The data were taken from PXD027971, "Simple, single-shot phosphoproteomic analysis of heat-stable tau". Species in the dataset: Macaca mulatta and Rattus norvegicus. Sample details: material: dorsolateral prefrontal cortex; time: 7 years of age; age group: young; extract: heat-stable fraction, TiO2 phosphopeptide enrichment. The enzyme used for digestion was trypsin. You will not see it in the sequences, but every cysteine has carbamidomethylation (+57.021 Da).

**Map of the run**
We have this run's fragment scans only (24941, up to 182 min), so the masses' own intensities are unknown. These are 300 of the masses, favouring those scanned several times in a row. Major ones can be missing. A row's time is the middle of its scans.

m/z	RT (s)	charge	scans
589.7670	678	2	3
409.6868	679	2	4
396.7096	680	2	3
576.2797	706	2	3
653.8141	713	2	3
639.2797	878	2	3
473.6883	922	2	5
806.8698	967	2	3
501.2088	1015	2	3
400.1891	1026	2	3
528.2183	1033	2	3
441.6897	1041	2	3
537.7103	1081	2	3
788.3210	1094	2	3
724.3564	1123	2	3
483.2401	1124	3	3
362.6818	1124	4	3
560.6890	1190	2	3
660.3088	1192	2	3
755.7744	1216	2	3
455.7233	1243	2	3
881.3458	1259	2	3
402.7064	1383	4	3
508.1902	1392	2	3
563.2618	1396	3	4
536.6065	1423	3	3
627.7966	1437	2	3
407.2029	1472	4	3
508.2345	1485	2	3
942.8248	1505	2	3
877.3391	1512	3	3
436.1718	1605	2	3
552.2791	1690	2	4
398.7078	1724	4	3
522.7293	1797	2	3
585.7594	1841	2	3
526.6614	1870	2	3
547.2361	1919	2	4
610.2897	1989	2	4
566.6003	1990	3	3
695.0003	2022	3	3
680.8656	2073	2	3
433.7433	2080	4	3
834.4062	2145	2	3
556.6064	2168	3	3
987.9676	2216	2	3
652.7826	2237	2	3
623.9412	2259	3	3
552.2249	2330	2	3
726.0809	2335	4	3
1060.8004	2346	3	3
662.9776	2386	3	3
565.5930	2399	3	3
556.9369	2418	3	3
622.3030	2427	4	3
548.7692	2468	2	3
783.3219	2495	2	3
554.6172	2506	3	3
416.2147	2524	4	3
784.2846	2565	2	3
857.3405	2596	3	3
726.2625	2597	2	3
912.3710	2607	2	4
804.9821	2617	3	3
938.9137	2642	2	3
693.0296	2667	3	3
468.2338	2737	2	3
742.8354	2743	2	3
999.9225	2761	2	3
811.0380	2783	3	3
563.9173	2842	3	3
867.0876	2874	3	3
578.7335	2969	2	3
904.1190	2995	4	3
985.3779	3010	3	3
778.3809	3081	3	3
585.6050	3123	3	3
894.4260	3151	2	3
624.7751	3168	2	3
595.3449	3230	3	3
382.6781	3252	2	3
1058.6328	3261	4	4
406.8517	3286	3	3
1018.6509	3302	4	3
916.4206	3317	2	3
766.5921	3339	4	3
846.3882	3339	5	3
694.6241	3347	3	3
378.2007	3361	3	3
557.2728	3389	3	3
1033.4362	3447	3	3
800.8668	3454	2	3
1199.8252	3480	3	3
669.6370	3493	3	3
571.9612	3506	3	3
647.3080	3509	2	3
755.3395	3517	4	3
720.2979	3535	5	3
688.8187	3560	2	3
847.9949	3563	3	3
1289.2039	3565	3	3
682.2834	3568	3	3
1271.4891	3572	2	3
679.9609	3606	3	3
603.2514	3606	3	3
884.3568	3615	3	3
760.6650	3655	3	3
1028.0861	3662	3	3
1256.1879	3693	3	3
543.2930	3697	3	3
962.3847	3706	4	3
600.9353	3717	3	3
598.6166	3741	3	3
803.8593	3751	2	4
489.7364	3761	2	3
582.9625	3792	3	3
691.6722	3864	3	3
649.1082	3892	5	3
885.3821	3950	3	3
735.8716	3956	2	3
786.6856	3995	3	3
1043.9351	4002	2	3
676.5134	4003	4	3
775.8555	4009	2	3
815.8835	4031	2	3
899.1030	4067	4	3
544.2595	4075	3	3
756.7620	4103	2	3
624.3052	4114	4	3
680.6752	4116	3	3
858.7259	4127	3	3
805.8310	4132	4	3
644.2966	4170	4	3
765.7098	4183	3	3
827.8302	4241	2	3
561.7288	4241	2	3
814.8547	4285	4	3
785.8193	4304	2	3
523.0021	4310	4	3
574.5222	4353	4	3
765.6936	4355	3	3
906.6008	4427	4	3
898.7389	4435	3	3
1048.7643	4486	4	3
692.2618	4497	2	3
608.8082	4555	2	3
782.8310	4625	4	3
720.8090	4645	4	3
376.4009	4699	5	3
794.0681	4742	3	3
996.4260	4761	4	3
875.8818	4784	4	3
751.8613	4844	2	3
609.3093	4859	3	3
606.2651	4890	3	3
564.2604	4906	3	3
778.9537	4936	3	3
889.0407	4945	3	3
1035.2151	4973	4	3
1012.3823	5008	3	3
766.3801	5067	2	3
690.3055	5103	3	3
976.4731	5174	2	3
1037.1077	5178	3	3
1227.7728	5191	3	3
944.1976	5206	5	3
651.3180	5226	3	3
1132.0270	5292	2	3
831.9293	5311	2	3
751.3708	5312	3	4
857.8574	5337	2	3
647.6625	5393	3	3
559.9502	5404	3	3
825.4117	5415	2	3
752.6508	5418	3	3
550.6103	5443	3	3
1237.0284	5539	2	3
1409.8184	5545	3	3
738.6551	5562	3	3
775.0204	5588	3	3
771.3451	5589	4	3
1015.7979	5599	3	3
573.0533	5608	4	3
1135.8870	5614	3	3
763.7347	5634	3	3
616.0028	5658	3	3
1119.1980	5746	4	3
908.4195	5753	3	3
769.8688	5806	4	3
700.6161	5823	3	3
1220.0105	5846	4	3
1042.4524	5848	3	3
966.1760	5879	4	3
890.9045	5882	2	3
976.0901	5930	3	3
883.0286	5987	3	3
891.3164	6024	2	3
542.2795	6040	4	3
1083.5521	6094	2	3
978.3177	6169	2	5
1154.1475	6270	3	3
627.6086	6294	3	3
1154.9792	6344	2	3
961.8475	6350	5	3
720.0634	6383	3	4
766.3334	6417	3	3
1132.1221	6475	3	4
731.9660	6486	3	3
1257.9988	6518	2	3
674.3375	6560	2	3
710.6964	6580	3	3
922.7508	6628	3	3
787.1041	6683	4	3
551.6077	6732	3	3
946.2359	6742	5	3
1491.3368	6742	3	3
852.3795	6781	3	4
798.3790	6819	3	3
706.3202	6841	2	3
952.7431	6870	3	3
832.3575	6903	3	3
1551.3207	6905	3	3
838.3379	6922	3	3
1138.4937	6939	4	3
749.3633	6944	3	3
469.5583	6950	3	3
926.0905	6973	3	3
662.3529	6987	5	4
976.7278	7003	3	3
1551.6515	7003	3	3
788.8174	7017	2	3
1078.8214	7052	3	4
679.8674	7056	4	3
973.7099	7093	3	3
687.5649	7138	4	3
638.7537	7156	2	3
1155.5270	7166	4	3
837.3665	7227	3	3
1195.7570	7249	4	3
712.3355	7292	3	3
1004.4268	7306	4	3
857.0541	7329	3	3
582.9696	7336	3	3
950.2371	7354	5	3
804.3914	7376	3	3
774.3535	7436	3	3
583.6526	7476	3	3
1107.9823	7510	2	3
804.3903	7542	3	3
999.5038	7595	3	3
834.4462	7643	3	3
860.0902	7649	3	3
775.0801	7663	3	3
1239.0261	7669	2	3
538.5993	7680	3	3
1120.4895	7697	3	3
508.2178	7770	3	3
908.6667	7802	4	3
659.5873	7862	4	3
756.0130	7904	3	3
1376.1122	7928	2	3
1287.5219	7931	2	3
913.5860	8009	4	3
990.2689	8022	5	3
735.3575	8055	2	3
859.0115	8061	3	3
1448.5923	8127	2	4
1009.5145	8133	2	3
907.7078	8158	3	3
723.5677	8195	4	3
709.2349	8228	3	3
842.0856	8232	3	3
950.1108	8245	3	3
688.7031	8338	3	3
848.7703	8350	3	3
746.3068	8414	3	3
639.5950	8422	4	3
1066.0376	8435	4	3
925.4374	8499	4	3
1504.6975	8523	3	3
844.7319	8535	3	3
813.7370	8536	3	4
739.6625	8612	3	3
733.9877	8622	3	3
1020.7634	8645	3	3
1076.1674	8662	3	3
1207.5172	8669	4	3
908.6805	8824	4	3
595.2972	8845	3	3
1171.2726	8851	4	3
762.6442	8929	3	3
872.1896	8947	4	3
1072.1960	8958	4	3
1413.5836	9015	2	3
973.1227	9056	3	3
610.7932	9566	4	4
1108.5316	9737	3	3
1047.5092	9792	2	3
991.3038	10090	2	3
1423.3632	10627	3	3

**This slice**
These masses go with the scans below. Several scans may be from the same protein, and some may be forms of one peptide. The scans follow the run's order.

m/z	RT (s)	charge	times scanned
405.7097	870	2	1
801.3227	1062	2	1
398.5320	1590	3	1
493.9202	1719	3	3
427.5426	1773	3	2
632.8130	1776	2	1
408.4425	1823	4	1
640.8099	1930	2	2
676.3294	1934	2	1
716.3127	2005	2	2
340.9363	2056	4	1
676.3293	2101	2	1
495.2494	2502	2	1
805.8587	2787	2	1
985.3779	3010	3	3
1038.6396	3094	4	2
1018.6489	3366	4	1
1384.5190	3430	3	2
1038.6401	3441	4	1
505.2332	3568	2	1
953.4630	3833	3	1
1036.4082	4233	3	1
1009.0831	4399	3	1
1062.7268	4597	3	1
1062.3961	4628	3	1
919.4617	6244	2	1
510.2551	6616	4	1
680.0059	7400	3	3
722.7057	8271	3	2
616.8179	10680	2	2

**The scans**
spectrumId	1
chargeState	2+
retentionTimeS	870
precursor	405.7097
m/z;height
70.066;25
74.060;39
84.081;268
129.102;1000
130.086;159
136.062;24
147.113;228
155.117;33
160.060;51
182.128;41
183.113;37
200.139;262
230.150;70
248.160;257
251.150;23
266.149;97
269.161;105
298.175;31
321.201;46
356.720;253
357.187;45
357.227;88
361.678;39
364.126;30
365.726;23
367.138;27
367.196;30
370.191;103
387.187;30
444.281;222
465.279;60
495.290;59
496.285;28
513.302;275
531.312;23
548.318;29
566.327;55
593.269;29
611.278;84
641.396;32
Suggested sequence: AKS[Phospho]PVTK
Match confidence: strong
From: Neurofilament medium polypeptide (NEFM, F6XT64)
Matched peaks:
* 147.113 = y1+
* 248.160 = y2+
* 444.281 = y4+
* 611.278 = y5+
* 370.191 = y6++
* 200.139 = b2+
* 367.138 = b3+
* 129.102 = y1-H2O+
* 130.086 = y1-NH3+
* 230.150 = y2-H2O+
* 513.302 = y5-H3PO4+
* 593.269 = y5-H2O+
* 641.396 = y6-H3PO4+
* 321.201 = y6-H3PO4++
* 361.678 = y6-NH3++
* 182.128 = b2-H2O+
* 183.113 = b2-NH3+
* 269.161 = b3-H3PO4+
* 465.279 = b5-H3PO4+
* 566.327 = b6-H3PO4+
* 356.720 = precursor-H3PO4++
* 298.175 = PVT internal
* 364.126 = S[Phospho]PV internal
* 70.066 = Imm-P
* 74.060 = Imm-T
* 84.081 = Imm-K-NH3

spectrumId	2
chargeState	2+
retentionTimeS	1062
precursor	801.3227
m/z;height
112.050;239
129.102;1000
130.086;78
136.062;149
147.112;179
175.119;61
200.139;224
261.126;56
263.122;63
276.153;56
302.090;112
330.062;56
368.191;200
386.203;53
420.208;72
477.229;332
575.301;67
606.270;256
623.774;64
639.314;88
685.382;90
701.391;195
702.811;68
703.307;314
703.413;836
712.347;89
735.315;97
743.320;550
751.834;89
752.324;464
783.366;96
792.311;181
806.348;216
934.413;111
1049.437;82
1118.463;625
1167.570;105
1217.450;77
Suggested sequence: EGAKS[Phospho]DQAEEGGSEK
Match confidence: very strong
From: Neurofilament medium polypeptide (NEFM, F6XT64)
Matched peaks:
* 147.112 = y1+
* 276.153 = y2+
* 420.208 = y4+
* 477.229 = y5+
* 606.270 = y6+
* 735.315 = y7+
* 806.348 = y8+
* 934.413 = y9+
* 1049.437 = y10+
* 386.203 = b4+
* 129.102 = y1-H2O+
* 130.086 = y1-NH3+
* 1118.463 = y11-H3PO4+
* 623.774 = y12-H3PO4++
* 368.191 = b4-H2O+
* 752.324 = precursor-H3PO4++
* 792.311 = precursor-H2O++

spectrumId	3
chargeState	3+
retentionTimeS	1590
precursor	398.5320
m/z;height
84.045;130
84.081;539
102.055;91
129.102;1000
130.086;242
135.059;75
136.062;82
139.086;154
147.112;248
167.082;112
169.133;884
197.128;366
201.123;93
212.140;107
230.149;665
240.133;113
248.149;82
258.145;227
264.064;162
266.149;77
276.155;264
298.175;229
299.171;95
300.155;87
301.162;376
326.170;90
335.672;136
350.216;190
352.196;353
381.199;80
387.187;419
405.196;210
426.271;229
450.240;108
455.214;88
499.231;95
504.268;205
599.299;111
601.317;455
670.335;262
Suggested sequence: PVTKS[Phospho]PVEEK
Match confidence: very strong
From: Neurofilament medium polypeptide (NEFM, F6XT64)
Matched peaks:
* 147.112 = y1+
* 276.155 = y2+
* 405.196 = y3+
* 504.268 = y4+
* 601.317 = y5+
* 301.162 = y5++
* 499.231 = y8++
* 197.128 = b2+
* 298.175 = b3+
* 426.271 = b4+
* 129.102 = y1-H2O+
* 130.086 = y1-NH3+
* 258.145 = y2-H2O+
* 387.187 = y3-H2O+
* 670.335 = y6-H3PO4+
* 335.672 = y6-H3PO4++
* 450.240 = y8-H3PO4++
* 248.149 = b5-H3PO4++
* 169.133 = a2+
* 201.123 = VT internal
* 212.140 = TK-H2O internal
* 230.149 = TK internal
* 326.170 = PVE internal
* 455.214 = PVEE internal
* 84.045 = Imm-E-H2O
* 84.081 = Imm-K-NH3
* 102.055 = Imm-E

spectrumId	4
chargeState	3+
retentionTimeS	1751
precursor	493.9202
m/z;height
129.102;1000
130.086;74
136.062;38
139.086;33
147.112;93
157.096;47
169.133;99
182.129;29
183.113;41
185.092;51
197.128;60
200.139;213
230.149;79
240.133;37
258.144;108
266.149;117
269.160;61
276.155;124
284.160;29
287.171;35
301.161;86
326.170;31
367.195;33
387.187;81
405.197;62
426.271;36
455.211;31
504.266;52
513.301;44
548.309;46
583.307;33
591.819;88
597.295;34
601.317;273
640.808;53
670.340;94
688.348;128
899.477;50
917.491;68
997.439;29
Compared with scan 3, this peptide measures about 286.16 Da heavier. Recurring here: scan 3's y1+, y2+, y3+, y4+, y5+ and y5++.
Suggested sequence: AKSPVT[Phospho]KSPVEEK
Match confidence: moderate
Could also be: AKSPVTKS[Phospho]PVEEK (very weak); AKS[Phospho]PVTKSPVEEK (very weak)
From: Neurofilament medium polypeptide (NEFM, F6XT64)
Matched peaks (best match):
* 147.112 = y1+
* 276.155 = y2+
* 405.197 = y3+
* 504.266 = y4+
* 601.317 = y5+
* 301.161 = y5++
* 688.348 = y6+
* 597.295 = y10++
* 640.808 = y11++
* 200.139 = b2+
* 287.171 = b3+
* 129.102 = y1-H2O+
* 130.086 = y1-NH3+
* 258.144 = y2-H2O+
* 387.187 = y3-H2O+
* 583.307 = y5-H2O+
* 670.340 = y6-H2O+
* 899.477 = y8-H3PO4+
* 548.309 = y10-H3PO4++
* 591.819 = y11-H3PO4++
* 182.129 = b2-H2O+
* 183.113 = b2-NH3+
* 269.160 = b3-H2O+
* 367.195 = b4-NH3+
* 157.096 = SP-CO internal
* 169.133 = PV-CO internal
* 185.092 = SP internal
* 197.128 = PV internal
* 266.149 = SPV-H2O internal
* 284.160 = SPV internal
* 326.170 = PVE internal
* 455.211 = PVEE internal

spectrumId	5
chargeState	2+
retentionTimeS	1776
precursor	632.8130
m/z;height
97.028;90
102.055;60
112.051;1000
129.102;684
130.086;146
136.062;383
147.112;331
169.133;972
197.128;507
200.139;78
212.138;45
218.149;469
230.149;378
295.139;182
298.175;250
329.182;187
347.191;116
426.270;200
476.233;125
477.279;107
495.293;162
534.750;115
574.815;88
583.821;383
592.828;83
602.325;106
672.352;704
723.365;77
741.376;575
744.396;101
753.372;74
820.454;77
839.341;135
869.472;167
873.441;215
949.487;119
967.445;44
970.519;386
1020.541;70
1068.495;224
Suggested sequence: PVTKS[Phospho]PVEEAK
Match confidence: very strong
From: Neurofilament medium polypeptide (NEFM, F6XT64)
Matched peaks:
* 147.112 = y1+
* 218.149 = y2+
* 347.191 = y3+
* 476.233 = y4+
* 672.352 = y6+
* 967.445 = y8+
* 1068.495 = y9+
* 534.750 = y9++
* 197.128 = b2+
* 298.175 = b3+
* 426.270 = b4+
* 129.102 = y1-H2O+
* 130.086 = y1-NH3+
* 200.139 = y2-H2O+
* 329.182 = y3-H2O+
* 741.376 = y7-H3PO4+
* 869.472 = y8-H3PO4+
* 970.519 = y9-H3PO4+
* 495.293 = b5-H3PO4+
* 820.454 = b8-H3PO4+
* 949.487 = b9-H3PO4+
* 1020.541 = b10-H3PO4+
* 169.133 = a2+
* 583.821 = precursor-H3PO4++
* 212.138 = TK-H2O internal
* 230.149 = TK internal
* 102.055 = Imm-E

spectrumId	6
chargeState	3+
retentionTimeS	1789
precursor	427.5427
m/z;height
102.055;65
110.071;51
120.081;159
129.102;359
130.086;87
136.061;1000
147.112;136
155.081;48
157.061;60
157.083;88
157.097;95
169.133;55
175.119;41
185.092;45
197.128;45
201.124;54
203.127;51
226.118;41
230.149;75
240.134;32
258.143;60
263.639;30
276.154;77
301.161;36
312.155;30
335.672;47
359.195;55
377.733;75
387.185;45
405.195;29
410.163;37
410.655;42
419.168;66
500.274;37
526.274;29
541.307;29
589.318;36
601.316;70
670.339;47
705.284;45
Relative to scan 3, this peptide measures about 87.03 Da heavier. The peaks in common include that scan's y1+, y2+, y3+, y5+ and y5++.
Suggested sequence: SPVTKS[Phospho]PVEEK
Match confidence: very strong
From: Neurofilament medium polypeptide (NEFM, F6XT64)
Matched peaks:
* 147.112 = y1+
* 276.154 = y2+
* 405.195 = y3+
* 601.316 = y5+
* 301.161 = y5++
* 185.092 = b2+
* 129.102 = y1-H2O+
* 130.086 = y1-NH3+
* 258.143 = y2-H2O+
* 387.185 = y3-H2O+
* 670.339 = y6-H3PO4+
* 335.672 = y6-H3PO4++
* 157.097 = a2+
* 102.055 = Imm-E

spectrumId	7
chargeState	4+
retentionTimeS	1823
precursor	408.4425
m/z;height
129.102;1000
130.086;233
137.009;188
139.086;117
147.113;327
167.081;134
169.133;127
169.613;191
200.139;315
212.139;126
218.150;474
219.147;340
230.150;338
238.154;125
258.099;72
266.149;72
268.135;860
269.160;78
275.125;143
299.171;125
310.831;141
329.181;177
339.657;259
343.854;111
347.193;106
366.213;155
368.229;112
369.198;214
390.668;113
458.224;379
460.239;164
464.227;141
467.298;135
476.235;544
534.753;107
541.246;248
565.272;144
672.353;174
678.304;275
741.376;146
Against scan 5, this peptide measures about 366.13 Da heavier. Shared peaks include that scan's y1+, y2+, y3+, y4+, y6+ and y9++.
Suggested sequence: AKS[Phospho]PVTKS[Phospho]PVEEAK
Match confidence: strong
Could also be: AKS[Phospho]PVT[Phospho]KSPVEEAK (very weak)
From: Neurofilament medium polypeptide (NEFM, F6XT64)
Matched peaks (best match):
* 147.113 = y1+
* 218.150 = y2+
* 347.193 = y3+
* 476.235 = y4+
* 672.353 = y6+
* 534.753 = y9++
* 200.139 = b2+
* 129.102 = y1-H2O+
* 130.086 = y1-NH3+
* 329.181 = y3-H2O+
* 458.224 = y4-H2O+
* 741.376 = y7-H3PO4+
* 269.160 = b3-H3PO4+
* 366.213 = b4-H3PO4+

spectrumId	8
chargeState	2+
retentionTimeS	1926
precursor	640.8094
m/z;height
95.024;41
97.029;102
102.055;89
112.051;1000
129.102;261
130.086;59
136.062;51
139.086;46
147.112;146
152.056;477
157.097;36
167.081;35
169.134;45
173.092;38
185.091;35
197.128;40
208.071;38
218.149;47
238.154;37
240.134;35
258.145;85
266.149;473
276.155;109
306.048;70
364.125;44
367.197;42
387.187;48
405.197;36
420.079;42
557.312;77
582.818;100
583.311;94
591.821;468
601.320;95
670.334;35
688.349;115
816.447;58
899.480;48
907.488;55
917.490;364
The same neutral mass as scan 6, in a different charge state, but 2 min later. A modification may sit on another residue here, which would move the fragments between the two sites. Recurring here: scan 6's y1+, y2+, y3+ and y5+.
Suggested sequence: S[Phospho]PVTKSPVEEK
Match confidence: very strong
From: Neurofilament medium polypeptide (NEFM, F6XT64)
Matched peaks:
* 147.112 = y1+
* 276.155 = y2+
* 405.197 = y3+
* 601.320 = y5+
* 688.349 = y6+
* 816.447 = y7+
* 917.490 = y8+
* 557.312 = y10++
* 364.125 = b3+
* 129.102 = y1-H2O+
* 130.086 = y1-NH3+
* 258.145 = y2-H2O+
* 387.187 = y3-H2O+
* 583.311 = y5-H2O+
* 670.334 = y6-H2O+
* 899.480 = y8-H2O+
* 167.081 = b2-H3PO4+
* 266.149 = b3-H3PO4+
* 367.197 = b4-H3PO4+
* 907.488 = b9-H3PO4+
* 591.821 = precursor-H3PO4++
* 157.097 = SP-CO internal
* 169.134 = PV-CO internal
* 185.091 = SP internal
* 197.128 = PV internal
* 102.055 = Imm-E

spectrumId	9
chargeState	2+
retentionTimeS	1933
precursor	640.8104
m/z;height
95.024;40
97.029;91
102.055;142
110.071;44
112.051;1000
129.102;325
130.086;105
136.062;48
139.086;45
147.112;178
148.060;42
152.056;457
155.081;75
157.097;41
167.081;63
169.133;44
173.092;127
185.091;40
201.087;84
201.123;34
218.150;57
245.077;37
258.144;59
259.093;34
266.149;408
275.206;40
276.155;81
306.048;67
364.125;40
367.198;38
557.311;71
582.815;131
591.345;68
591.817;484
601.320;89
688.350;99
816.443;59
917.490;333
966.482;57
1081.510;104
Same neutral mass as scan 6, at another charge, but 2 min later. A modification may sit on another residue here, which would move the fragments between the two sites. Recurring here: that scan's y1+, y2+ and y5+.
Suggested sequence: S[Phospho]PVTKSPVEEK
Match confidence: very strong
From: Neurofilament medium polypeptide (NEFM, F6XT64)
Matched peaks:
* 147.112 = y1+
* 276.155 = y2+
* 601.320 = y5+
* 688.350 = y6+
* 816.443 = y7+
* 917.490 = y8+
* 557.311 = y10++
* 364.125 = b3+
* 129.102 = y1-H2O+
* 130.086 = y1-NH3+
* 258.144 = y2-H2O+
* 167.081 = b2-H3PO4+
* 266.149 = b3-H3PO4+
* 367.198 = b4-H3PO4+
* 591.817 = precursor-H3PO4++
* 102.055 = Imm-E

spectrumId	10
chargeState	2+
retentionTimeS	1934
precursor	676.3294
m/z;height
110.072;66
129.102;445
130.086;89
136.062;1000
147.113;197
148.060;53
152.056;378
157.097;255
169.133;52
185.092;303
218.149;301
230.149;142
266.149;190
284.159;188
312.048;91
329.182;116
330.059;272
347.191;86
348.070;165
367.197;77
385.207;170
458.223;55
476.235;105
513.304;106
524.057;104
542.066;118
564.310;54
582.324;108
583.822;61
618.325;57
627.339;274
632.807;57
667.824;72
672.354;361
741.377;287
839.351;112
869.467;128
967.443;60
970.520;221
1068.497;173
Compared with scan 5, this peptide measures about 87.03 Da heavier. Shared peaks include scan 5's y1+, y2+, y3+, y4+, y6+, y8+ and y9+. Moved by the same mass: scan 5's b2+ to 284.159 (b3+ here), b3+ to 385.207 (b4+ here), b4+ to 513.304 (b5+ here).
Suggested sequence: SPVTKS[Phospho]PVEEAK
Match confidence: very strong
From: Neurofilament medium polypeptide (NEFM, F6XT64)
Matched peaks:
* 147.113 = y1+
* 218.149 = y2+
* 347.191 = y3+
* 476.235 = y4+
* 672.354 = y6+
* 839.351 = y7+
* 967.443 = y8+
* 1068.497 = y9+
* 632.807 = y11++
* 185.092 = b2+
* 284.159 = b3+
* 385.207 = b4+
* 513.304 = b5+
* 129.102 = y1-H2O+
* 130.086 = y1-NH3+
* 329.182 = y3-H2O+
* 458.223 = y4-H2O+
* 741.377 = y7-H3PO4+
* 869.467 = y8-H3PO4+
* 970.520 = y9-H3PO4+
* 583.822 = y11-H3PO4++
* 266.149 = b3-H2O+
* 367.197 = b4-H2O+
* 582.324 = b6-H3PO4+
* 157.097 = a2+
* 627.339 = precursor-H3PO4++
* 230.149 = TK internal

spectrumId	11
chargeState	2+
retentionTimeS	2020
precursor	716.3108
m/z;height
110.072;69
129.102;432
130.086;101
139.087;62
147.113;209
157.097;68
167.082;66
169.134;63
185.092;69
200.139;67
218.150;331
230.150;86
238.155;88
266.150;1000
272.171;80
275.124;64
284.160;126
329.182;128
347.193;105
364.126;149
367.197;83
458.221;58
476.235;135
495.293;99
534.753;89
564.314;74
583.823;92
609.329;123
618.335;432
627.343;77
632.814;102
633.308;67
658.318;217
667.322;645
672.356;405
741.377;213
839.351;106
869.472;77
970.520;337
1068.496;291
Relative to scan 10, the neutral mass is about 79.96 Da heavier. The peaks in common include that scan's y1+, y2+, y3+, y4+, y6+, y7+, y9+ and y11++. Shifted by that mass: that scan's b3+ to 364.126.
Suggested sequence: S[Phospho]PVTKS[Phospho]PVEEAK
Match confidence: very strong
From: Neurofilament medium polypeptide (NEFM, F6XT64)
Matched peaks:
* 147.113 = y1+
* 218.150 = y2+
* 347.193 = y3+
* 476.235 = y4+
* 672.356 = y6+
* 839.351 = y7+
* 1068.496 = y9+
* 534.753 = y9++
* 632.814 = y11++
* 364.126 = b3+
* 129.102 = y1-H2O+
* 130.086 = y1-NH3+
* 200.139 = y2-H2O+
* 329.182 = y3-H2O+
* 458.221 = y4-H2O+
* 741.377 = y7-H3PO4+
* 869.472 = y8-H3PO4+
* 970.520 = y9-H3PO4+
* 583.823 = y11-H3PO4++
* 167.082 = b2-H3PO4+
* 266.150 = b3-H3PO4+
* 367.197 = b4-H3PO4+
* 495.293 = b5-H3PO4+
* 667.322 = precursor-H3PO4++
* 230.150 = TK internal

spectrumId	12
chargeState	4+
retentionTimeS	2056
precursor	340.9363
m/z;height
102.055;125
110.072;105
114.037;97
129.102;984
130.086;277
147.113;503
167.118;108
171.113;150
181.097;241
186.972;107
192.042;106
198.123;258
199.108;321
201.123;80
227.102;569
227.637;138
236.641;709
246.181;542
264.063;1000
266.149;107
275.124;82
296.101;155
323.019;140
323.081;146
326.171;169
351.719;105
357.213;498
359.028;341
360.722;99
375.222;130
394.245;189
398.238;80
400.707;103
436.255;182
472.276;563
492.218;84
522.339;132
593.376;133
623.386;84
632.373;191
Suggested sequence: KS[Phospho]PVKPTAPEVK
Match confidence: very strong
From: Neurofilament medium polypeptide (NEFM, F6XT64)
Matched peaks:
* 147.113 = y1+
* 246.181 = y2+
* 375.222 = y3+
* 472.276 = y4+
* 236.641 = y4++
* 296.101 = b2+
* 492.218 = b4+
* 129.102 = y1-H2O+
* 130.086 = y1-NH3+
* 357.213 = y3-H2O+
* 227.637 = y4-H2O++
* 198.123 = b2-H3PO4+
* 394.245 = b4-H3PO4+
* 522.339 = b5-H3PO4+
* 360.722 = b7-H3PO4++
* 400.707 = b7-H2O++
* 171.113 = PT-CO internal
* 181.097 = PT-H2O internal
* 199.108 = PT internal
* 227.102 = PE internal
* 326.171 = PEV internal
* 398.238 = KPTA internal
* 102.055 = Imm-E

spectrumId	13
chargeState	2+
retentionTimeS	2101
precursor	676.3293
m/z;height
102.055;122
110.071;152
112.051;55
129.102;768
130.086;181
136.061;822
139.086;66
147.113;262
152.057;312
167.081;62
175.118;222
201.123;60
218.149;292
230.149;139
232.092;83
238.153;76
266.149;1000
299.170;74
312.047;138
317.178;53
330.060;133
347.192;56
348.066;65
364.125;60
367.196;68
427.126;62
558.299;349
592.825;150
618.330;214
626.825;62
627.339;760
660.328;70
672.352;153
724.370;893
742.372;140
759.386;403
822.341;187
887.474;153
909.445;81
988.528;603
Same precursor as scan 10, but 3 min later. A modification may sit on another residue here, which would move the fragments between the two sites. The peaks in common include scan 10's y1+, y2+, y3+ and y6+.
Suggested sequence: S[Phospho]PVTKSPVEEAK
Match confidence: very strong
From: Neurofilament medium polypeptide (NEFM, F6XT64)
Matched peaks:
* 147.113 = y1+
* 218.149 = y2+
* 347.192 = y3+
* 672.352 = y6+
* 759.386 = y7+
* 887.474 = y8+
* 988.528 = y9+
* 592.825 = y11++
* 364.125 = b3+
* 129.102 = y1-H2O+
* 130.086 = y1-NH3+
* 201.123 = y2-NH3+
* 167.081 = b2-H3PO4+
* 266.149 = b3-H3PO4+
* 367.196 = b4-H3PO4+
* 627.339 = precursor-H3PO4++
* 230.149 = TK internal
* 102.055 = Imm-E

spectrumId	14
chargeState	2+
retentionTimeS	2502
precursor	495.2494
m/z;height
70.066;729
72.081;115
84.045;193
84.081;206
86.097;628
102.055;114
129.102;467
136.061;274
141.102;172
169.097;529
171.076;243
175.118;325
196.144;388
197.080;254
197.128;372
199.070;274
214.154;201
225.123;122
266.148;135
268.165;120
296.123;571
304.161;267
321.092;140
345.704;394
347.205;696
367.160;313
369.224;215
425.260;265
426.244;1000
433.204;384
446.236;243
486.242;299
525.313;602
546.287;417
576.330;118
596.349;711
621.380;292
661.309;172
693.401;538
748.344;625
Suggested sequence: QLSDIEER
Match confidence: very strong
From: Neurofilament medium polypeptide (NEFM, F6XT64)
Matched peaks:
* 175.118 = y1+
* 304.161 = y2+
* 433.204 = y3+
* 546.287 = y4+
* 661.309 = y5+
* 748.344 = y6+
* 225.123 = b2-NH3+
* 214.154 = a2+
* 486.242 = precursor-H2O++
* 84.045 = Imm-E-H2O
* 86.097 = Imm-L/I
* 102.055 = Imm-E

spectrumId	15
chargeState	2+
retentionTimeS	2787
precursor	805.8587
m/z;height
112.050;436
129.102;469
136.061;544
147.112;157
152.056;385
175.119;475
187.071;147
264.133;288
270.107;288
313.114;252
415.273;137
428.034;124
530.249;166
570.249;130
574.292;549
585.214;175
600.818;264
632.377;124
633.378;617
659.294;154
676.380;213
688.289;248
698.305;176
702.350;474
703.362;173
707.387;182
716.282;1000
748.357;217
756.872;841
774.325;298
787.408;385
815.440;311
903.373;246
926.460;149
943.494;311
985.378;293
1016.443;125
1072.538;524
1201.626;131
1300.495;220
Suggested sequence: S[Phospho]NEKEQLQGLNDR
Match confidence: very strong
From: Neurofilament medium polypeptide (NEFM, F6XT64)
Matched peaks:
* 175.119 = y1+
* 574.292 = y5+
* 702.350 = y6+
* 815.440 = y7+
* 943.494 = y8+
* 1072.538 = y9+
* 600.818 = y10++
* 926.460 = y8-NH3+
* 313.114 = b3-H3PO4+
* 570.249 = b5-H3PO4+
* 698.305 = b6-H3PO4+
* 756.872 = precursor-H3PO4++

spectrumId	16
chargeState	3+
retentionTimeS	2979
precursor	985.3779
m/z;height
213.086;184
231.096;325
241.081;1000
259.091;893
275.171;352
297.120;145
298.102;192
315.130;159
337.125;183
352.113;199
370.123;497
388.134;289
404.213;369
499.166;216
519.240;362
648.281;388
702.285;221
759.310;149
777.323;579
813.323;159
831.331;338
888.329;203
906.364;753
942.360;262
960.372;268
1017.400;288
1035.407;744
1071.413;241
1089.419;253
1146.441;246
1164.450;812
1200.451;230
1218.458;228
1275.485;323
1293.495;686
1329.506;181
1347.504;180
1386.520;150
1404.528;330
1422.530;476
Suggested sequence: EEEEGEKEEEEGQEEEEEEEDEGAK
Match confidence: very strong
From: Neurofilament medium polypeptide (NEFM, F6XT64)
Matched peaks:
* 275.171 = y3+
* 404.213 = y4+
* 519.240 = y5+
* 648.281 = y6+
* 777.323 = y7+
* 906.364 = y8+
* 1035.407 = y9+
* 1164.450 = y10+
* 1293.495 = y11+
* 1422.530 = y12+
* 259.091 = b2+
* 388.134 = b3+
* 831.331 = b7+
* 960.372 = b8+
* 1089.419 = b9+
* 1218.458 = b10+
* 1347.504 = b11+
* 1404.528 = b12+
* 759.310 = y7-H2O+
* 1017.400 = y9-H2O+
* 1146.441 = y10-H2O+
* 1275.485 = y11-H2O+
* 241.081 = b2-H2O+
* 370.123 = b3-H2O+
* 499.166 = b4-H2O+
* 813.323 = b7-H2O+
* 942.360 = b8-H2O+
* 1071.413 = b9-H2O+
* 1200.451 = b10-H2O+
* 1386.520 = b12-H2O+
* 231.096 = a2+
* 297.120 = EGQ-H2O internal
* 315.130 = EGQ internal

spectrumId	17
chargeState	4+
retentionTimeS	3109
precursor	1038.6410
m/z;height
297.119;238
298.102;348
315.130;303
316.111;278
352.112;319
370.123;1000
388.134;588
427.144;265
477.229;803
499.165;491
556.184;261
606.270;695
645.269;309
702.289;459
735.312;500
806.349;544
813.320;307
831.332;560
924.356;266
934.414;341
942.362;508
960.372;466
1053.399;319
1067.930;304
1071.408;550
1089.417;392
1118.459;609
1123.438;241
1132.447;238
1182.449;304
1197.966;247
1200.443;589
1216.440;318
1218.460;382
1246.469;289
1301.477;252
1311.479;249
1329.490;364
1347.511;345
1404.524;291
Against scan 2, this peptide measures about 2549.90 Da heavier. Recurring here: that scan's y5+, y6+, y7+, y8+ and y9+.
Suggested sequence: EEEEGEKEEEEGQEEEEEEEDEGAKS[Phospho]DQAEEGGSEK
Match confidence: strong
From: Neurofilament medium polypeptide (NEFM, F6XT64)
Matched peaks:
* 477.229 = y5+
* 606.270 = y6+
* 735.312 = y7+
* 806.349 = y8+
* 934.414 = y9+
* 1216.440 = y11+
* 388.134 = b3+
* 831.332 = b7+
* 960.372 = b8+
* 1089.417 = b9+
* 1218.460 = b10+
* 1347.511 = b11+
* 1404.524 = b12+
* 1118.459 = y11-H3PO4+
* 1067.930 = y20-H3PO4++
* 1132.447 = y21-H3PO4++
* 1301.477 = y23-H2O++
* 370.123 = b3-H2O+
* 499.165 = b4-H2O+
* 556.184 = b5-H2O+
* 813.320 = b7-H2O+
* 942.362 = b8-H2O+
* 1071.408 = b9-H2O+
* 1200.443 = b10-H2O+
* 1329.490 = b11-H2O+
* 297.119 = EGQ-H2O internal
* 298.102 = EEG-H2O internal
* 315.130 = EGQ internal
* 316.111 = EEG internal

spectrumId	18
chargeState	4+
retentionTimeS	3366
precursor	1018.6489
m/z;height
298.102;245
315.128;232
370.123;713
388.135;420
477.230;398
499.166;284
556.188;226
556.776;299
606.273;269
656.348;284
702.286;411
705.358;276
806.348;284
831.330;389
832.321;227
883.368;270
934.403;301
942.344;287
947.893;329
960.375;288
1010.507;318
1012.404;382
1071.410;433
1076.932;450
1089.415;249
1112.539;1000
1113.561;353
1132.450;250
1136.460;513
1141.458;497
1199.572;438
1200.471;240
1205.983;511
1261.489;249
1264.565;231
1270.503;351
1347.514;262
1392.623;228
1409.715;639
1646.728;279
Compared with scan 17, the neutral mass is about 79.97 Da lighter. Recurring here: scan 17's b7+, b8+, b9+, b11+, y5+, y6+, y8+ and y9+. Moved by the same mass: that scan's y11+ to 1136.460.
Suggested sequence: EEEEGEKEEEEGQEEEEEEEDEGAKSDQAEEGGSEK
Match confidence: very strong
From: Neurofilament medium polypeptide (NEFM, F6XT64)
Matched peaks:
* 477.230 = y5+
* 606.273 = y6+
* 806.348 = y8+
* 934.403 = y9+
* 1136.460 = y11+
* 1264.565 = y12+
* 1392.623 = y14+
* 883.368 = y17++
* 947.893 = y18++
* 1012.404 = y19++
* 1076.932 = y20++
* 1141.458 = y21++
* 1205.983 = y22++
* 1270.503 = y23++
* 388.135 = b3+
* 831.330 = b7+
* 960.375 = b8+
* 1089.415 = b9+
* 1347.514 = b11+
* 1132.450 = y21-H2O++
* 1261.489 = y23-H2O++
* 370.123 = b3-H2O+
* 499.166 = b4-H2O+
* 556.188 = b5-H2O+
* 1071.410 = b9-H2O+
* 1200.471 = b10-H2O+
* 315.128 = EGQ internal

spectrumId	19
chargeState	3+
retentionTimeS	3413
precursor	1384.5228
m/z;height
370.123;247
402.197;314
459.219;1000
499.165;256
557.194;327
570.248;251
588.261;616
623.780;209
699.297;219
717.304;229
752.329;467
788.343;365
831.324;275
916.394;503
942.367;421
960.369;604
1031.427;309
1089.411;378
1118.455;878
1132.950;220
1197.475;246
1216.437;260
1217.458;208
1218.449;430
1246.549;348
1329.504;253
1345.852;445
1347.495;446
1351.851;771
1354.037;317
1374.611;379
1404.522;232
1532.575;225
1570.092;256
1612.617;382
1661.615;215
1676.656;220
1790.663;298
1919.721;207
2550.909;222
The same neutral mass as scan 17, at another charge, but 5 min later. A modification may sit on another residue here, which would move the fragments between the two sites. The peaks in common include scan 17's b7+, b8+, b9+, b10+, b11+, b12+ and y11+.
Suggested sequence: EEEEGEKEEEEGQEEEEEEEDEGAKSDQAEEGGS[Phospho]EK
Match confidence: very strong
From: Neurofilament medium polypeptide (NEFM, F6XT64)
Matched peaks:
* 557.194 = y5+
* 1216.437 = y11+
* 831.324 = b7+
* 960.369 = b8+
* 1089.411 = b9+
* 1218.449 = b10+
* 1347.495 = b11+
* 1404.522 = b12+
* 1532.575 = b13+
* 1661.615 = b14+
* 1790.663 = b15+
* 1919.721 = b16+
* 2550.909 = b21+
* 402.197 = y4-H3PO4+
* 459.219 = y5-H3PO4+
* 588.261 = y6-H3PO4+
* 717.304 = y7-H3PO4+
* 788.343 = y8-H3PO4+
* 916.394 = y9-H3PO4+
* 1031.427 = y10-H3PO4+
* 1118.455 = y11-H3PO4+
* 1246.549 = y12-H3PO4+
* 623.780 = y12-H3PO4++
* 1374.611 = y14-H3PO4+
* 752.329 = y15-H3PO4++
* 1354.037 = y25-H3PO4++
* 370.123 = b3-H2O+
* 499.165 = b4-H2O+
* 942.367 = b8-H2O+
* 1329.504 = b11-H2O+
* 1351.851 = precursor-H3PO4+++

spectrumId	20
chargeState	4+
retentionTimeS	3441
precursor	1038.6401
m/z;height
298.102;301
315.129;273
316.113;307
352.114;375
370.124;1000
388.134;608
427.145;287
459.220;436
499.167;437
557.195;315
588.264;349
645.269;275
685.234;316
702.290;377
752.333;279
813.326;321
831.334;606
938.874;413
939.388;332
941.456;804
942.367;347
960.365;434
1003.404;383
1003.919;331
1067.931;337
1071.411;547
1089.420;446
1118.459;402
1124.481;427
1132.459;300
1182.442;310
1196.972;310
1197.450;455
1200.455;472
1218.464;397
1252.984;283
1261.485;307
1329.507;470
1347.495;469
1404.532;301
The same precursor as scan 17, but 6 min later. A modification may sit on another residue here, which would move the fragments between the two sites. Shared peaks include scan 17's b3+, b7+, b8+, b9+, b10+, b11+ and b12+.
Suggested sequence: EEEEGEKEEEEGQEEEEEEEDEGAKSDQAEEGGS[Phospho]EK
Match confidence: strong
From: Neurofilament medium polypeptide (NEFM, F6XT64)
Matched peaks:
* 557.195 = y5+
* 388.134 = b3+
* 831.334 = b7+
* 960.365 = b8+
* 1089.420 = b9+
* 1218.464 = b10+
* 1347.495 = b11+
* 1404.532 = b12+
* 459.220 = y5-H3PO4+
* 588.264 = y6-H3PO4+
* 1118.459 = y11-H3PO4+
* 752.333 = y15-H3PO4++
* 938.874 = y18-H3PO4++
* 1003.404 = y19-H3PO4++
* 1067.931 = y20-H3PO4++
* 1132.459 = y21-H3PO4++
* 1196.972 = y22-H3PO4++
* 1261.485 = y23-H3PO4++
* 370.124 = b3-H2O+
* 499.167 = b4-H2O+
* 685.234 = b6-H2O+
* 813.326 = b7-H2O+
* 942.367 = b8-H2O+
* 1071.411 = b9-H2O+
* 1200.455 = b10-H2O+
* 1329.507 = b11-H2O+
* 298.102 = EEG-H2O internal
* 315.129 = EGQ internal
* 316.113 = EEG internal

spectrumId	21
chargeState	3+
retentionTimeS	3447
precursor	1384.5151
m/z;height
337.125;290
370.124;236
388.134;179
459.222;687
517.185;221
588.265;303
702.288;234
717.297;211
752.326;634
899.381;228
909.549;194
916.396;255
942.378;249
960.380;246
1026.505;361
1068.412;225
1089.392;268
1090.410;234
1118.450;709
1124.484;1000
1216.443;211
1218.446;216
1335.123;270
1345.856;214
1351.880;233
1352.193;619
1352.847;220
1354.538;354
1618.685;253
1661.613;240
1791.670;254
The same neutral mass as scan 20, at another charge and at about the same time. The peaks in common include scan 20's b3+, b8+ and b10+.
Suggested sequence: EEEEGEKEEEEGQEEEEEEEDEGAKSDQAEEGGS[Phospho]EK
Match confidence: strong
From: Neurofilament medium polypeptide (NEFM, F6XT64)
Matched peaks:
* 1216.443 = y11+
* 388.134 = b3+
* 517.185 = b4+
* 960.380 = b8+
* 1218.446 = b10+
* 1661.613 = b14+
* 1089.392 = b18++
* 459.222 = y5-H3PO4+
* 588.265 = y6-H3PO4+
* 717.297 = y7-H3PO4+
* 916.396 = y9-H3PO4+
* 1118.450 = y11-H3PO4+
* 752.326 = y15-H3PO4++
* 1618.685 = y16-H3PO4+
* 370.124 = b3-H2O+
* 942.378 = b8-H2O+
* 1351.880 = precursor-H3PO4+++

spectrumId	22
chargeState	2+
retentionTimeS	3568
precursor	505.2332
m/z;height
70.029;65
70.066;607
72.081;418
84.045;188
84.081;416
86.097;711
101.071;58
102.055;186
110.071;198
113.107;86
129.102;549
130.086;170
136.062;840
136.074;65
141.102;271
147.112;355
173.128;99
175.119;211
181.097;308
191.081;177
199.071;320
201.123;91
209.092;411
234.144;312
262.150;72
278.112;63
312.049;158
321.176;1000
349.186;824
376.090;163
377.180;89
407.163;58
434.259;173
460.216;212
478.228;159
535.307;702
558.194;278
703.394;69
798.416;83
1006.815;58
Suggested sequence: [Gln->pyro-Glu]-QPS[Phospho]VTISSK
Match confidence: very strong
From: Neurofilament medium polypeptide (NEFM, F6XT64)
Matched peaks:
* 147.112 = y1+
* 234.144 = y2+
* 321.176 = y3+
* 434.259 = y4+
* 535.307 = y5+
* 209.092 = b2+
* 376.090 = b3+
* 129.102 = y1-H2O+
* 130.086 = y1-NH3+
* 703.394 = y7-H3PO4+
* 191.081 = b2-H2O+
* 278.112 = b3-H3PO4+
* 377.180 = b4-H3PO4+
* 478.228 = b5-H3PO4+
* 558.194 = b5-H2O+
* 84.045 = a1+
* 181.097 = a2+
* 173.128 = VT-CO internal
* 201.123 = VT internal
* 70.066 = Imm-P
* 72.081 = Imm-V
* 84.081 = Imm-K-NH3
* 86.097 = Imm-L/I
* 101.071 = Imm-Q

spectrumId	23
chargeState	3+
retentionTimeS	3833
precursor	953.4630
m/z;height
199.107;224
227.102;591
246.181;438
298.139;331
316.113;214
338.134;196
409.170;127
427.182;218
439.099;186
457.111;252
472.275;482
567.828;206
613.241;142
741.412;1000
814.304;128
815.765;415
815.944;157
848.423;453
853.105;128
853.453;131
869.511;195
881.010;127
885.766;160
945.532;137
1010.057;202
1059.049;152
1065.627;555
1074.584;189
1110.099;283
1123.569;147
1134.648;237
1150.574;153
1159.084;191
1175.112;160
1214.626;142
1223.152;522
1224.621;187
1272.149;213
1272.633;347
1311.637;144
Suggested sequence: GEEPEAEEEEVAAKKS[Phospho]PVKPTAPEVK
Match confidence: very strong
From: Neurofilament medium polypeptide (NEFM, F6XT64)
Matched peaks:
* 246.181 = y2+
* 472.275 = y4+
* 741.412 = y7+
* 869.511 = y8+
* 1065.627 = y10+
* 815.944 = y15++
* 1059.049 = y19++
* 1123.569 = y20++
* 1159.084 = y21++
* 848.423 = y23+++
* 316.113 = b3+
* 613.241 = b6+
* 1134.648 = y11-H3PO4+
* 1214.626 = y11-H2O+
* 567.828 = y11-H3PO4++
* 881.010 = y17-H3PO4++
* 945.532 = y18-H3PO4++
* 1010.057 = y19-H3PO4++
* 1074.584 = y20-H3PO4++
* 1110.099 = y21-H3PO4++
* 1150.574 = y21-NH3++
* 1223.152 = y23-H3PO4++
* 199.107 = PT internal
* 227.102 = EP internal
* 298.139 = PEA internal
* 427.182 = EPEA internal

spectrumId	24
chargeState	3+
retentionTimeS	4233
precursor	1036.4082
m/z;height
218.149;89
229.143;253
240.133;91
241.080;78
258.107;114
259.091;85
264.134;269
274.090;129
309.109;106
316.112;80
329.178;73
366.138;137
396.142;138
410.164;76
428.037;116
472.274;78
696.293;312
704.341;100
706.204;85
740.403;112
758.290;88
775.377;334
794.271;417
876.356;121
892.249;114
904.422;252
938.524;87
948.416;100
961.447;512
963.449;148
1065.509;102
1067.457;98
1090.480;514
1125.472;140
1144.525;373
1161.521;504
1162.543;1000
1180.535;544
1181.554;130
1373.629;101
Suggested sequence: EGSSEKEEGEQEEGET[Phospho]EAEGEAEEVEAK picked at isotope +2
Match confidence: weak
Could also be: EGSS[Phospho]EKEEGEQEEGETEAEGEAEEVEAK picked at isotope +2 (very weak); EGS[Phospho]SEKEEGEQEEGETEAEGEAEEVEAK picked at isotope +2 (very weak)
From: a variant or close relative of Neurofilament medium polypeptide (NEFM, F6XT64)
Matched peaks (best match):
* 218.149 = y2+
* 704.341 = y6+
* 775.377 = y7+
* 904.422 = y8+
* 961.447 = y9+
* 1090.480 = y10+
* 1161.521 = y11+
* 876.356 = b8+
* 329.178 = y3-H2O+
* 258.107 = AEG internal
* 316.112 = EEG internal

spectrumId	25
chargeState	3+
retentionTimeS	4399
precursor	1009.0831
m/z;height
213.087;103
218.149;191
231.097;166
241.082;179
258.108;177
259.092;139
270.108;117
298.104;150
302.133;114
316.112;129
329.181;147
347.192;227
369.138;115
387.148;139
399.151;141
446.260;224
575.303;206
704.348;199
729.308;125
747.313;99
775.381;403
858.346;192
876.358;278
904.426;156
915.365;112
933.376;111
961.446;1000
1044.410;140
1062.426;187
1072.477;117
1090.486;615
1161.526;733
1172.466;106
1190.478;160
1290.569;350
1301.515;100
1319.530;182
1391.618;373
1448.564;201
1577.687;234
Suggested sequence: EGSSEKEEGEQEEGETEAEGEAEEVEAK
Match confidence: very strong
From: a variant or close relative of Neurofilament medium polypeptide (NEFM, F6XT64)
Matched peaks:
* 218.149 = y2+
* 347.192 = y3+
* 446.260 = y4+
* 575.303 = y5+
* 704.348 = y6+
* 775.381 = y7+
* 904.426 = y8+
* 961.446 = y9+
* 1090.486 = y10+
* 1161.526 = y11+
* 1290.569 = y12+
* 1391.618 = y13+
* 1577.687 = y15+
* 747.313 = b7+
* 876.358 = b8+
* 933.376 = b9+
* 1062.426 = b10+
* 1190.478 = b11+
* 1319.530 = b12+
* 1448.564 = b13+
* 329.181 = y3-H2O+
* 1072.477 = y10-H2O+
* 729.308 = b7-H2O+
* 858.346 = b8-H2O+
* 915.365 = b9-H2O+
* 1044.410 = b10-H2O+
* 1172.466 = b11-H2O+
* 1301.515 = b12-H2O+
* 213.087 = ET-H2O internal
* 231.097 = ET internal
* 241.082 = EE-H2O internal
* 258.108 = EQ internal
* 259.092 = EE internal
* 298.104 = EEG-H2O internal
* 302.133 = TEA internal
* 316.112 = EEG internal
* 369.138 = EQE-H2O internal
* 387.148 = EQE internal

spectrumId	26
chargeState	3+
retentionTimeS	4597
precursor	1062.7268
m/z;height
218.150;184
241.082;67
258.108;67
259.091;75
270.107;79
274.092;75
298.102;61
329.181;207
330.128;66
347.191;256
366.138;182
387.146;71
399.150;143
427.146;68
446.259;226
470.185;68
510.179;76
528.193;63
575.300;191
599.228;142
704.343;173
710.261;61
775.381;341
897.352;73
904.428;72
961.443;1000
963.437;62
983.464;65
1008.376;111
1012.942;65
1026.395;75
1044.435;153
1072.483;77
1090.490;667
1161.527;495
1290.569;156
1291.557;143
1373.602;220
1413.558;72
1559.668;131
Suggested sequence: EGSS[Phospho]EKEEGEQEEGET[Phospho]EAEGEAEEVEAK picked at isotope +1
Match confidence: very weak
Could also be: EGS[Phospho]SEKEEGEQEEGET[Phospho]EAEGEAEEVEAK picked at isotope +1 (very weak); EGS[Phospho]S[Phospho]EKEEGEQEEGETEAEGEAEEVEAK picked at isotope +1 (very weak)
From: a variant or close relative of Neurofilament medium polypeptide (NEFM, F6XT64)
Matched peaks (best match):
* 218.150 = y2+
* 347.191 = y3+
* 446.259 = y4+
* 575.300 = y5+
* 704.343 = y6+
* 775.381 = y7+
* 904.428 = y8+
* 961.443 = y9+
* 1090.490 = y10+
* 1161.527 = y11+
* 1290.569 = y12+
* 329.181 = y3-H2O+
* 1072.483 = y10-H2O+
* 1373.602 = y13-H3PO4+
* 1559.668 = y15-H3PO4+
* 241.082 = EE-H2O internal
* 258.108 = EQ internal
* 259.091 = EE internal
* 330.128 = EAE internal

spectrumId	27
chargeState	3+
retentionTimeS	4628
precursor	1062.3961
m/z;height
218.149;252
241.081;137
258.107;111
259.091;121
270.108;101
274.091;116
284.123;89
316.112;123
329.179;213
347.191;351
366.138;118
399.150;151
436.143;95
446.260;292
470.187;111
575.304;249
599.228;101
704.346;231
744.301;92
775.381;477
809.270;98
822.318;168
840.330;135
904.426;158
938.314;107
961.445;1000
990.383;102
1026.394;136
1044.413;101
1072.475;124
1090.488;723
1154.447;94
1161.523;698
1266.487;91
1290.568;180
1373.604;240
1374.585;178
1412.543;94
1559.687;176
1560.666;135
Suggested sequence: EGSS[Phospho]EKEEGEQEEGET[Phospho]EAEGEAEEVEAK
Match confidence: weak
Could also be: EGS[Phospho]SEKEEGEQEEGET[Phospho]EAEGEAEEVEAK (very weak); EGS[Phospho]S[Phospho]EKEEGEQEEGETEAEGEAEEVEAK (very weak)
From: a variant or close relative of Neurofilament medium polypeptide (NEFM, F6XT64)
Matched peaks (best match):
* 218.149 = y2+
* 347.191 = y3+
* 446.260 = y4+
* 575.304 = y5+
* 704.346 = y6+
* 775.381 = y7+
* 904.426 = y8+
* 961.445 = y9+
* 1090.488 = y10+
* 1161.523 = y11+
* 1290.568 = y12+
* 329.179 = y3-H2O+
* 1072.475 = y10-H2O+
* 1373.604 = y13-H3PO4+
* 809.270 = b7-H2O+
* 938.314 = b8-H2O+
* 1044.413 = b10-H3PO4+
* 241.081 = EE-H2O internal
* 258.107 = EQ internal
* 259.091 = EE internal
* 316.112 = EEG internal

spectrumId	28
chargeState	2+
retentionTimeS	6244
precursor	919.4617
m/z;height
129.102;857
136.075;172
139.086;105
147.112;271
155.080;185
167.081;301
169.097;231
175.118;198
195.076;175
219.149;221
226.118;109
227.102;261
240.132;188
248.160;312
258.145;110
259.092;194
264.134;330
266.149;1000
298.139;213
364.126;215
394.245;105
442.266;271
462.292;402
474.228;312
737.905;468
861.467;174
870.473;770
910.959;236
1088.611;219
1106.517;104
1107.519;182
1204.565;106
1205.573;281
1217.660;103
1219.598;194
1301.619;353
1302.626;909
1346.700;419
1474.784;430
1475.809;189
Suggested sequence: S[Phospho]PVKEEAVEEVVTITK
Match confidence: very strong
From: Neurofilament medium polypeptide (NEFM, F6XT64)
Matched peaks:
* 147.112 = y1+
* 248.160 = y2+
* 462.292 = y4+
* 1088.611 = y10+
* 1217.660 = y11+
* 1346.700 = y12+
* 1474.784 = y13+
* 737.905 = y13++
* 364.126 = b3+
* 129.102 = y1-H2O+
* 167.081 = b2-H3PO4+
* 266.149 = b3-H3PO4+
* 394.245 = b4-H3PO4+
* 870.473 = precursor-H3PO4++
* 240.132 = KE-H2O internal
* 258.145 = KE internal
* 259.092 = EE internal

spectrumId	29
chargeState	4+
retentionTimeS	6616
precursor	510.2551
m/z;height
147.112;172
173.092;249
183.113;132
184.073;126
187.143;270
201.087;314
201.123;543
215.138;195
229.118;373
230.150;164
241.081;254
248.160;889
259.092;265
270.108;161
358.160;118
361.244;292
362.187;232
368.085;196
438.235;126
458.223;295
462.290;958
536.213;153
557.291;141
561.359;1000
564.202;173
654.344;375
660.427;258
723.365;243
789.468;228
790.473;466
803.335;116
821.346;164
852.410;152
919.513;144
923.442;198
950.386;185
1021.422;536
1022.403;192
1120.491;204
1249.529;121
Compared with scan 28, the neutral mass is about 200.08 Da heavier. Shared peaks include that scan's y1+, y2+ and y4+. Shifted by that mass: that scan's b3+ to 564.202 (b5+ here).
Suggested sequence: AES[Phospho]PVKEEAVEEVVTITK
Match confidence: very strong
From: Neurofilament medium polypeptide (NEFM, F6XT64)
Matched peaks:
* 147.112 = y1+
* 248.160 = y2+
* 361.244 = y3+
* 462.290 = y4+
* 561.359 = y5+
* 660.427 = y6+
* 789.468 = y7+
* 201.087 = b2+
* 368.085 = b3+
* 564.202 = b5+
* 821.346 = b7+
* 950.386 = b8+
* 1021.422 = b9+
* 1120.491 = b10+
* 1249.529 = b11+
* 230.150 = y2-H2O+
* 270.108 = b3-H3PO4+
* 723.365 = b7-H3PO4+
* 803.335 = b7-H2O+
* 362.187 = b7-H3PO4++
* 852.410 = b8-H3PO4+
* 923.442 = b9-H3PO4+
* 173.092 = a2+
* 536.213 = a5+
* 183.113 = VT-H2O internal
* 187.143 = TI-CO internal
* 201.123 = VT internal
* 215.138 = TI internal
* 229.118 = VE internal
* 241.081 = EE-H2O internal
* 259.092 = EE internal
* 358.160 = VEE internal
* 458.223 = KEEA internal
* 654.344 = PVKEEA internal

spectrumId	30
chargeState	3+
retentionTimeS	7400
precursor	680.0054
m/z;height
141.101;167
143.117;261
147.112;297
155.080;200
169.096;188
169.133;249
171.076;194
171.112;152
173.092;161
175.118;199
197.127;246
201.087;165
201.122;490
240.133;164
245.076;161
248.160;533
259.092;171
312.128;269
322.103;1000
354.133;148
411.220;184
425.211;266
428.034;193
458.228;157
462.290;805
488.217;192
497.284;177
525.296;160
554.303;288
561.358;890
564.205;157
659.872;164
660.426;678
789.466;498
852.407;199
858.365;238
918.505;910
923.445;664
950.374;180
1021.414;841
The same neutral mass as scan 29, in a different charge state, but 13 min later. Recurring here: that scan's b8+, b9+, y1+, y2+, y4+, y5+, y6+ and y7+.
Suggested sequence: AES[Phospho]PVKEEAVEEVVTITK
Match confidence: very strong
From: Neurofilament medium polypeptide (NEFM, F6XT64)
Matched peaks:
* 147.112 = y1+
* 248.160 = y2+
* 462.290 = y4+
* 561.358 = y5+
* 660.426 = y6+
* 789.466 = y7+
* 918.505 = y8+
* 201.087 = b2+
* 564.205 = b5+
* 950.374 = b8+
* 1021.414 = b9+
* 852.407 = b8-H3PO4+
* 923.445 = b9-H3PO4+
* 173.092 = a2+
* 143.117 = AV-CO internal
* 169.133 = PV-CO internal
* 171.112 = AV internal
* 197.127 = PV internal
* 201.122 = VT internal
* 259.092 = EE internal

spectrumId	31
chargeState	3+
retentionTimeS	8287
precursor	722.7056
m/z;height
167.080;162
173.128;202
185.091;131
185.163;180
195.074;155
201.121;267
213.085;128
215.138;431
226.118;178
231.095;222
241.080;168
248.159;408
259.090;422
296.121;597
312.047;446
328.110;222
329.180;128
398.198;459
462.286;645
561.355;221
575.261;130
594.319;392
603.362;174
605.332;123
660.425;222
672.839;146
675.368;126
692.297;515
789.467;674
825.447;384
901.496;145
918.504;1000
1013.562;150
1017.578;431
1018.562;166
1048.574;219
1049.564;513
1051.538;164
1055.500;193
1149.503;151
Relative to scan 30, the neutral mass is about 128.10 Da heavier. Shared peaks include that scan's y2+, y4+, y5+, y6+, y7+ and y8+. Moved by the same mass: that scan's b2+ to 329.180 (b3+ here), b5+ to 692.297 (b6+ here), b9+ to 1149.503 (b10+ here).
Suggested sequence: KAES[Phospho]PVKEEAVEEVVTITK
Match confidence: very strong
From: Neurofilament medium polypeptide (NEFM, F6XT64)
Matched peaks:
* 248.159 = y2+
* 462.286 = y4+
* 561.355 = y5+
* 660.425 = y6+
* 789.467 = y7+
* 918.504 = y8+
* 1017.578 = y9+
* 329.180 = b3+
* 692.297 = b6+
* 1149.503 = b10+
* 575.261 = b10++
* 398.198 = b4-H3PO4+
* 594.319 = b6-H3PO4+
* 1051.538 = b10-H3PO4+
* 173.128 = VT-CO internal
* 201.121 = VT internal
* 215.138 = TI internal
* 231.095 = EE-CO internal
* 241.080 = EE-H2O internal
* 259.090 = EE internal

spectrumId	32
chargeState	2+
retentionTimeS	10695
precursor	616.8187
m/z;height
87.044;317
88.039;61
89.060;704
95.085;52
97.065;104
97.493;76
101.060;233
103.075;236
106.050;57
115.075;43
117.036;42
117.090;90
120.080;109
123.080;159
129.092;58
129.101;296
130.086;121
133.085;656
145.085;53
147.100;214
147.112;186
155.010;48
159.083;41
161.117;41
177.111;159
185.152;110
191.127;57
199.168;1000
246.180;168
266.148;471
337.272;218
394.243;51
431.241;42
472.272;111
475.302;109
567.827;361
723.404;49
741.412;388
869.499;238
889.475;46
Relative to scan 12, the neutral mass is about 128.09 Da lighter. Shared peaks include scan 12's y1+, y2+ and y4+.
Suggested sequence: S[Phospho]PVKPTAPEVK
Match confidence: very strong
From: Neurofilament medium polypeptide (NEFM, F6XT64)
Matched peaks:
* 147.112 = y1+
* 246.180 = y2+
* 472.272 = y4+
* 741.412 = y7+
* 869.499 = y8+
* 129.101 = y1-H2O+
* 130.086 = y1-NH3+
* 723.404 = y7-H2O+
* 266.148 = b3-H3PO4+
* 394.243 = b4-H3PO4+
* 889.475 = b9-H3PO4+
* 567.827 = precursor-H3PO4++

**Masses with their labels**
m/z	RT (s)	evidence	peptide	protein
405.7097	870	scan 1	AKS[Phospho]PVTK	NEFM
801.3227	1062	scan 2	EGAKS[Phospho]DQAEEGGSEK	NEFM
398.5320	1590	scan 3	PVTKS[Phospho]PVEEK	NEFM
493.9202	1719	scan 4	AKSPVT[Phospho]KSPVEEK (site uncertain)	NEFM
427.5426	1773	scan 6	SPVTKS[Phospho]PVEEK	NEFM
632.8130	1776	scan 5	PVTKS[Phospho]PVEEAK	NEFM
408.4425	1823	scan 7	AKS[Phospho]PVTKS[Phospho]PVEEAK (site uncertain)	NEFM
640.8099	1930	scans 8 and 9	S[Phospho]PVTKSPVEEK	NEFM
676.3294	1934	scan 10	SPVTKS[Phospho]PVEEAK	NEFM
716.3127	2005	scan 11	S[Phospho]PVTKS[Phospho]PVEEAK	NEFM
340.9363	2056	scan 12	KS[Phospho]PVKPTAPEVK	NEFM
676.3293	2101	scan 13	S[Phospho]PVTKSPVEEAK	NEFM
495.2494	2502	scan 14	QLSDIEER	NEFM
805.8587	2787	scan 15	S[Phospho]NEKEQLQGLNDR	NEFM
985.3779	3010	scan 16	EEEEGEKEEEEGQEEEEEEEDEGAK	NEFM
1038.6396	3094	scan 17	EEEEGEKEEEEGQEEEEEEEDEGAKS[Phospho]DQAEEGGSEK	NEFM
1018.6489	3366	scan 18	EEEEGEKEEEEGQEEEEEEEDEGAKSDQAEEGGSEK	NEFM
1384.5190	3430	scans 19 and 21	EEEEGEKEEEEGQEEEEEEEDEGAKSDQAEEGGS[Phospho]EK	NEFM
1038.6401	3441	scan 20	EEEEGEKEEEEGQEEEEEEEDEGAKSDQAEEGGS[Phospho]EK	NEFM
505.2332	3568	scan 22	[Gln->pyro-Glu]-QPS[Phospho]VTISSK	NEFM
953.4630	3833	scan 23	GEEPEAEEEEVAAKKS[Phospho]PVKPTAPEVK	NEFM
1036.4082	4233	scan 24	EGSSEKEEGEQEEGET[Phospho]EAEGEAEEVEAK picked at isotope +2 (site uncertain)	a variant or close relative of NEFM
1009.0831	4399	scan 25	EGSSEKEEGEQEEGETEAEGEAEEVEAK	a variant or close relative of NEFM
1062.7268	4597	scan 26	EGSS[Phospho]EKEEGEQEEGET[Phospho]EAEGEAEEVEAK picked at isotope +1 (site uncertain)	a variant or close relative of NEFM
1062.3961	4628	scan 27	EGSS[Phospho]EKEEGEQEEGET[Phospho]EAEGEAEEVEAK (site uncertain)	a variant or close relative of NEFM
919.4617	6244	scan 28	S[Phospho]PVKEEAVEEVVTITK	NEFM
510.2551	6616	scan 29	AES[Phospho]PVKEEAVEEVVTITK	NEFM
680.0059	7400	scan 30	AES[Phospho]PVKEEAVEEVVTITK	NEFM
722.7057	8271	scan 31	KAES[Phospho]PVKEEAVEEVVTITK	NEFM
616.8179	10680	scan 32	S[Phospho]PVKPTAPEVK	NEFM

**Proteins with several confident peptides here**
- Scans 1, 2, 3, 4, 5, 6, 7, 8, 9, 10, 11, 12, 13, 14, 15, 16, 17, 18, 19, 20, 21, 22, 23, 24, 25, 26, 27, 28, 29, 30, 31 and 32: 20 peptides of Neurofilament medium polypeptide (NEFM, F6XT64) or of its close relatives.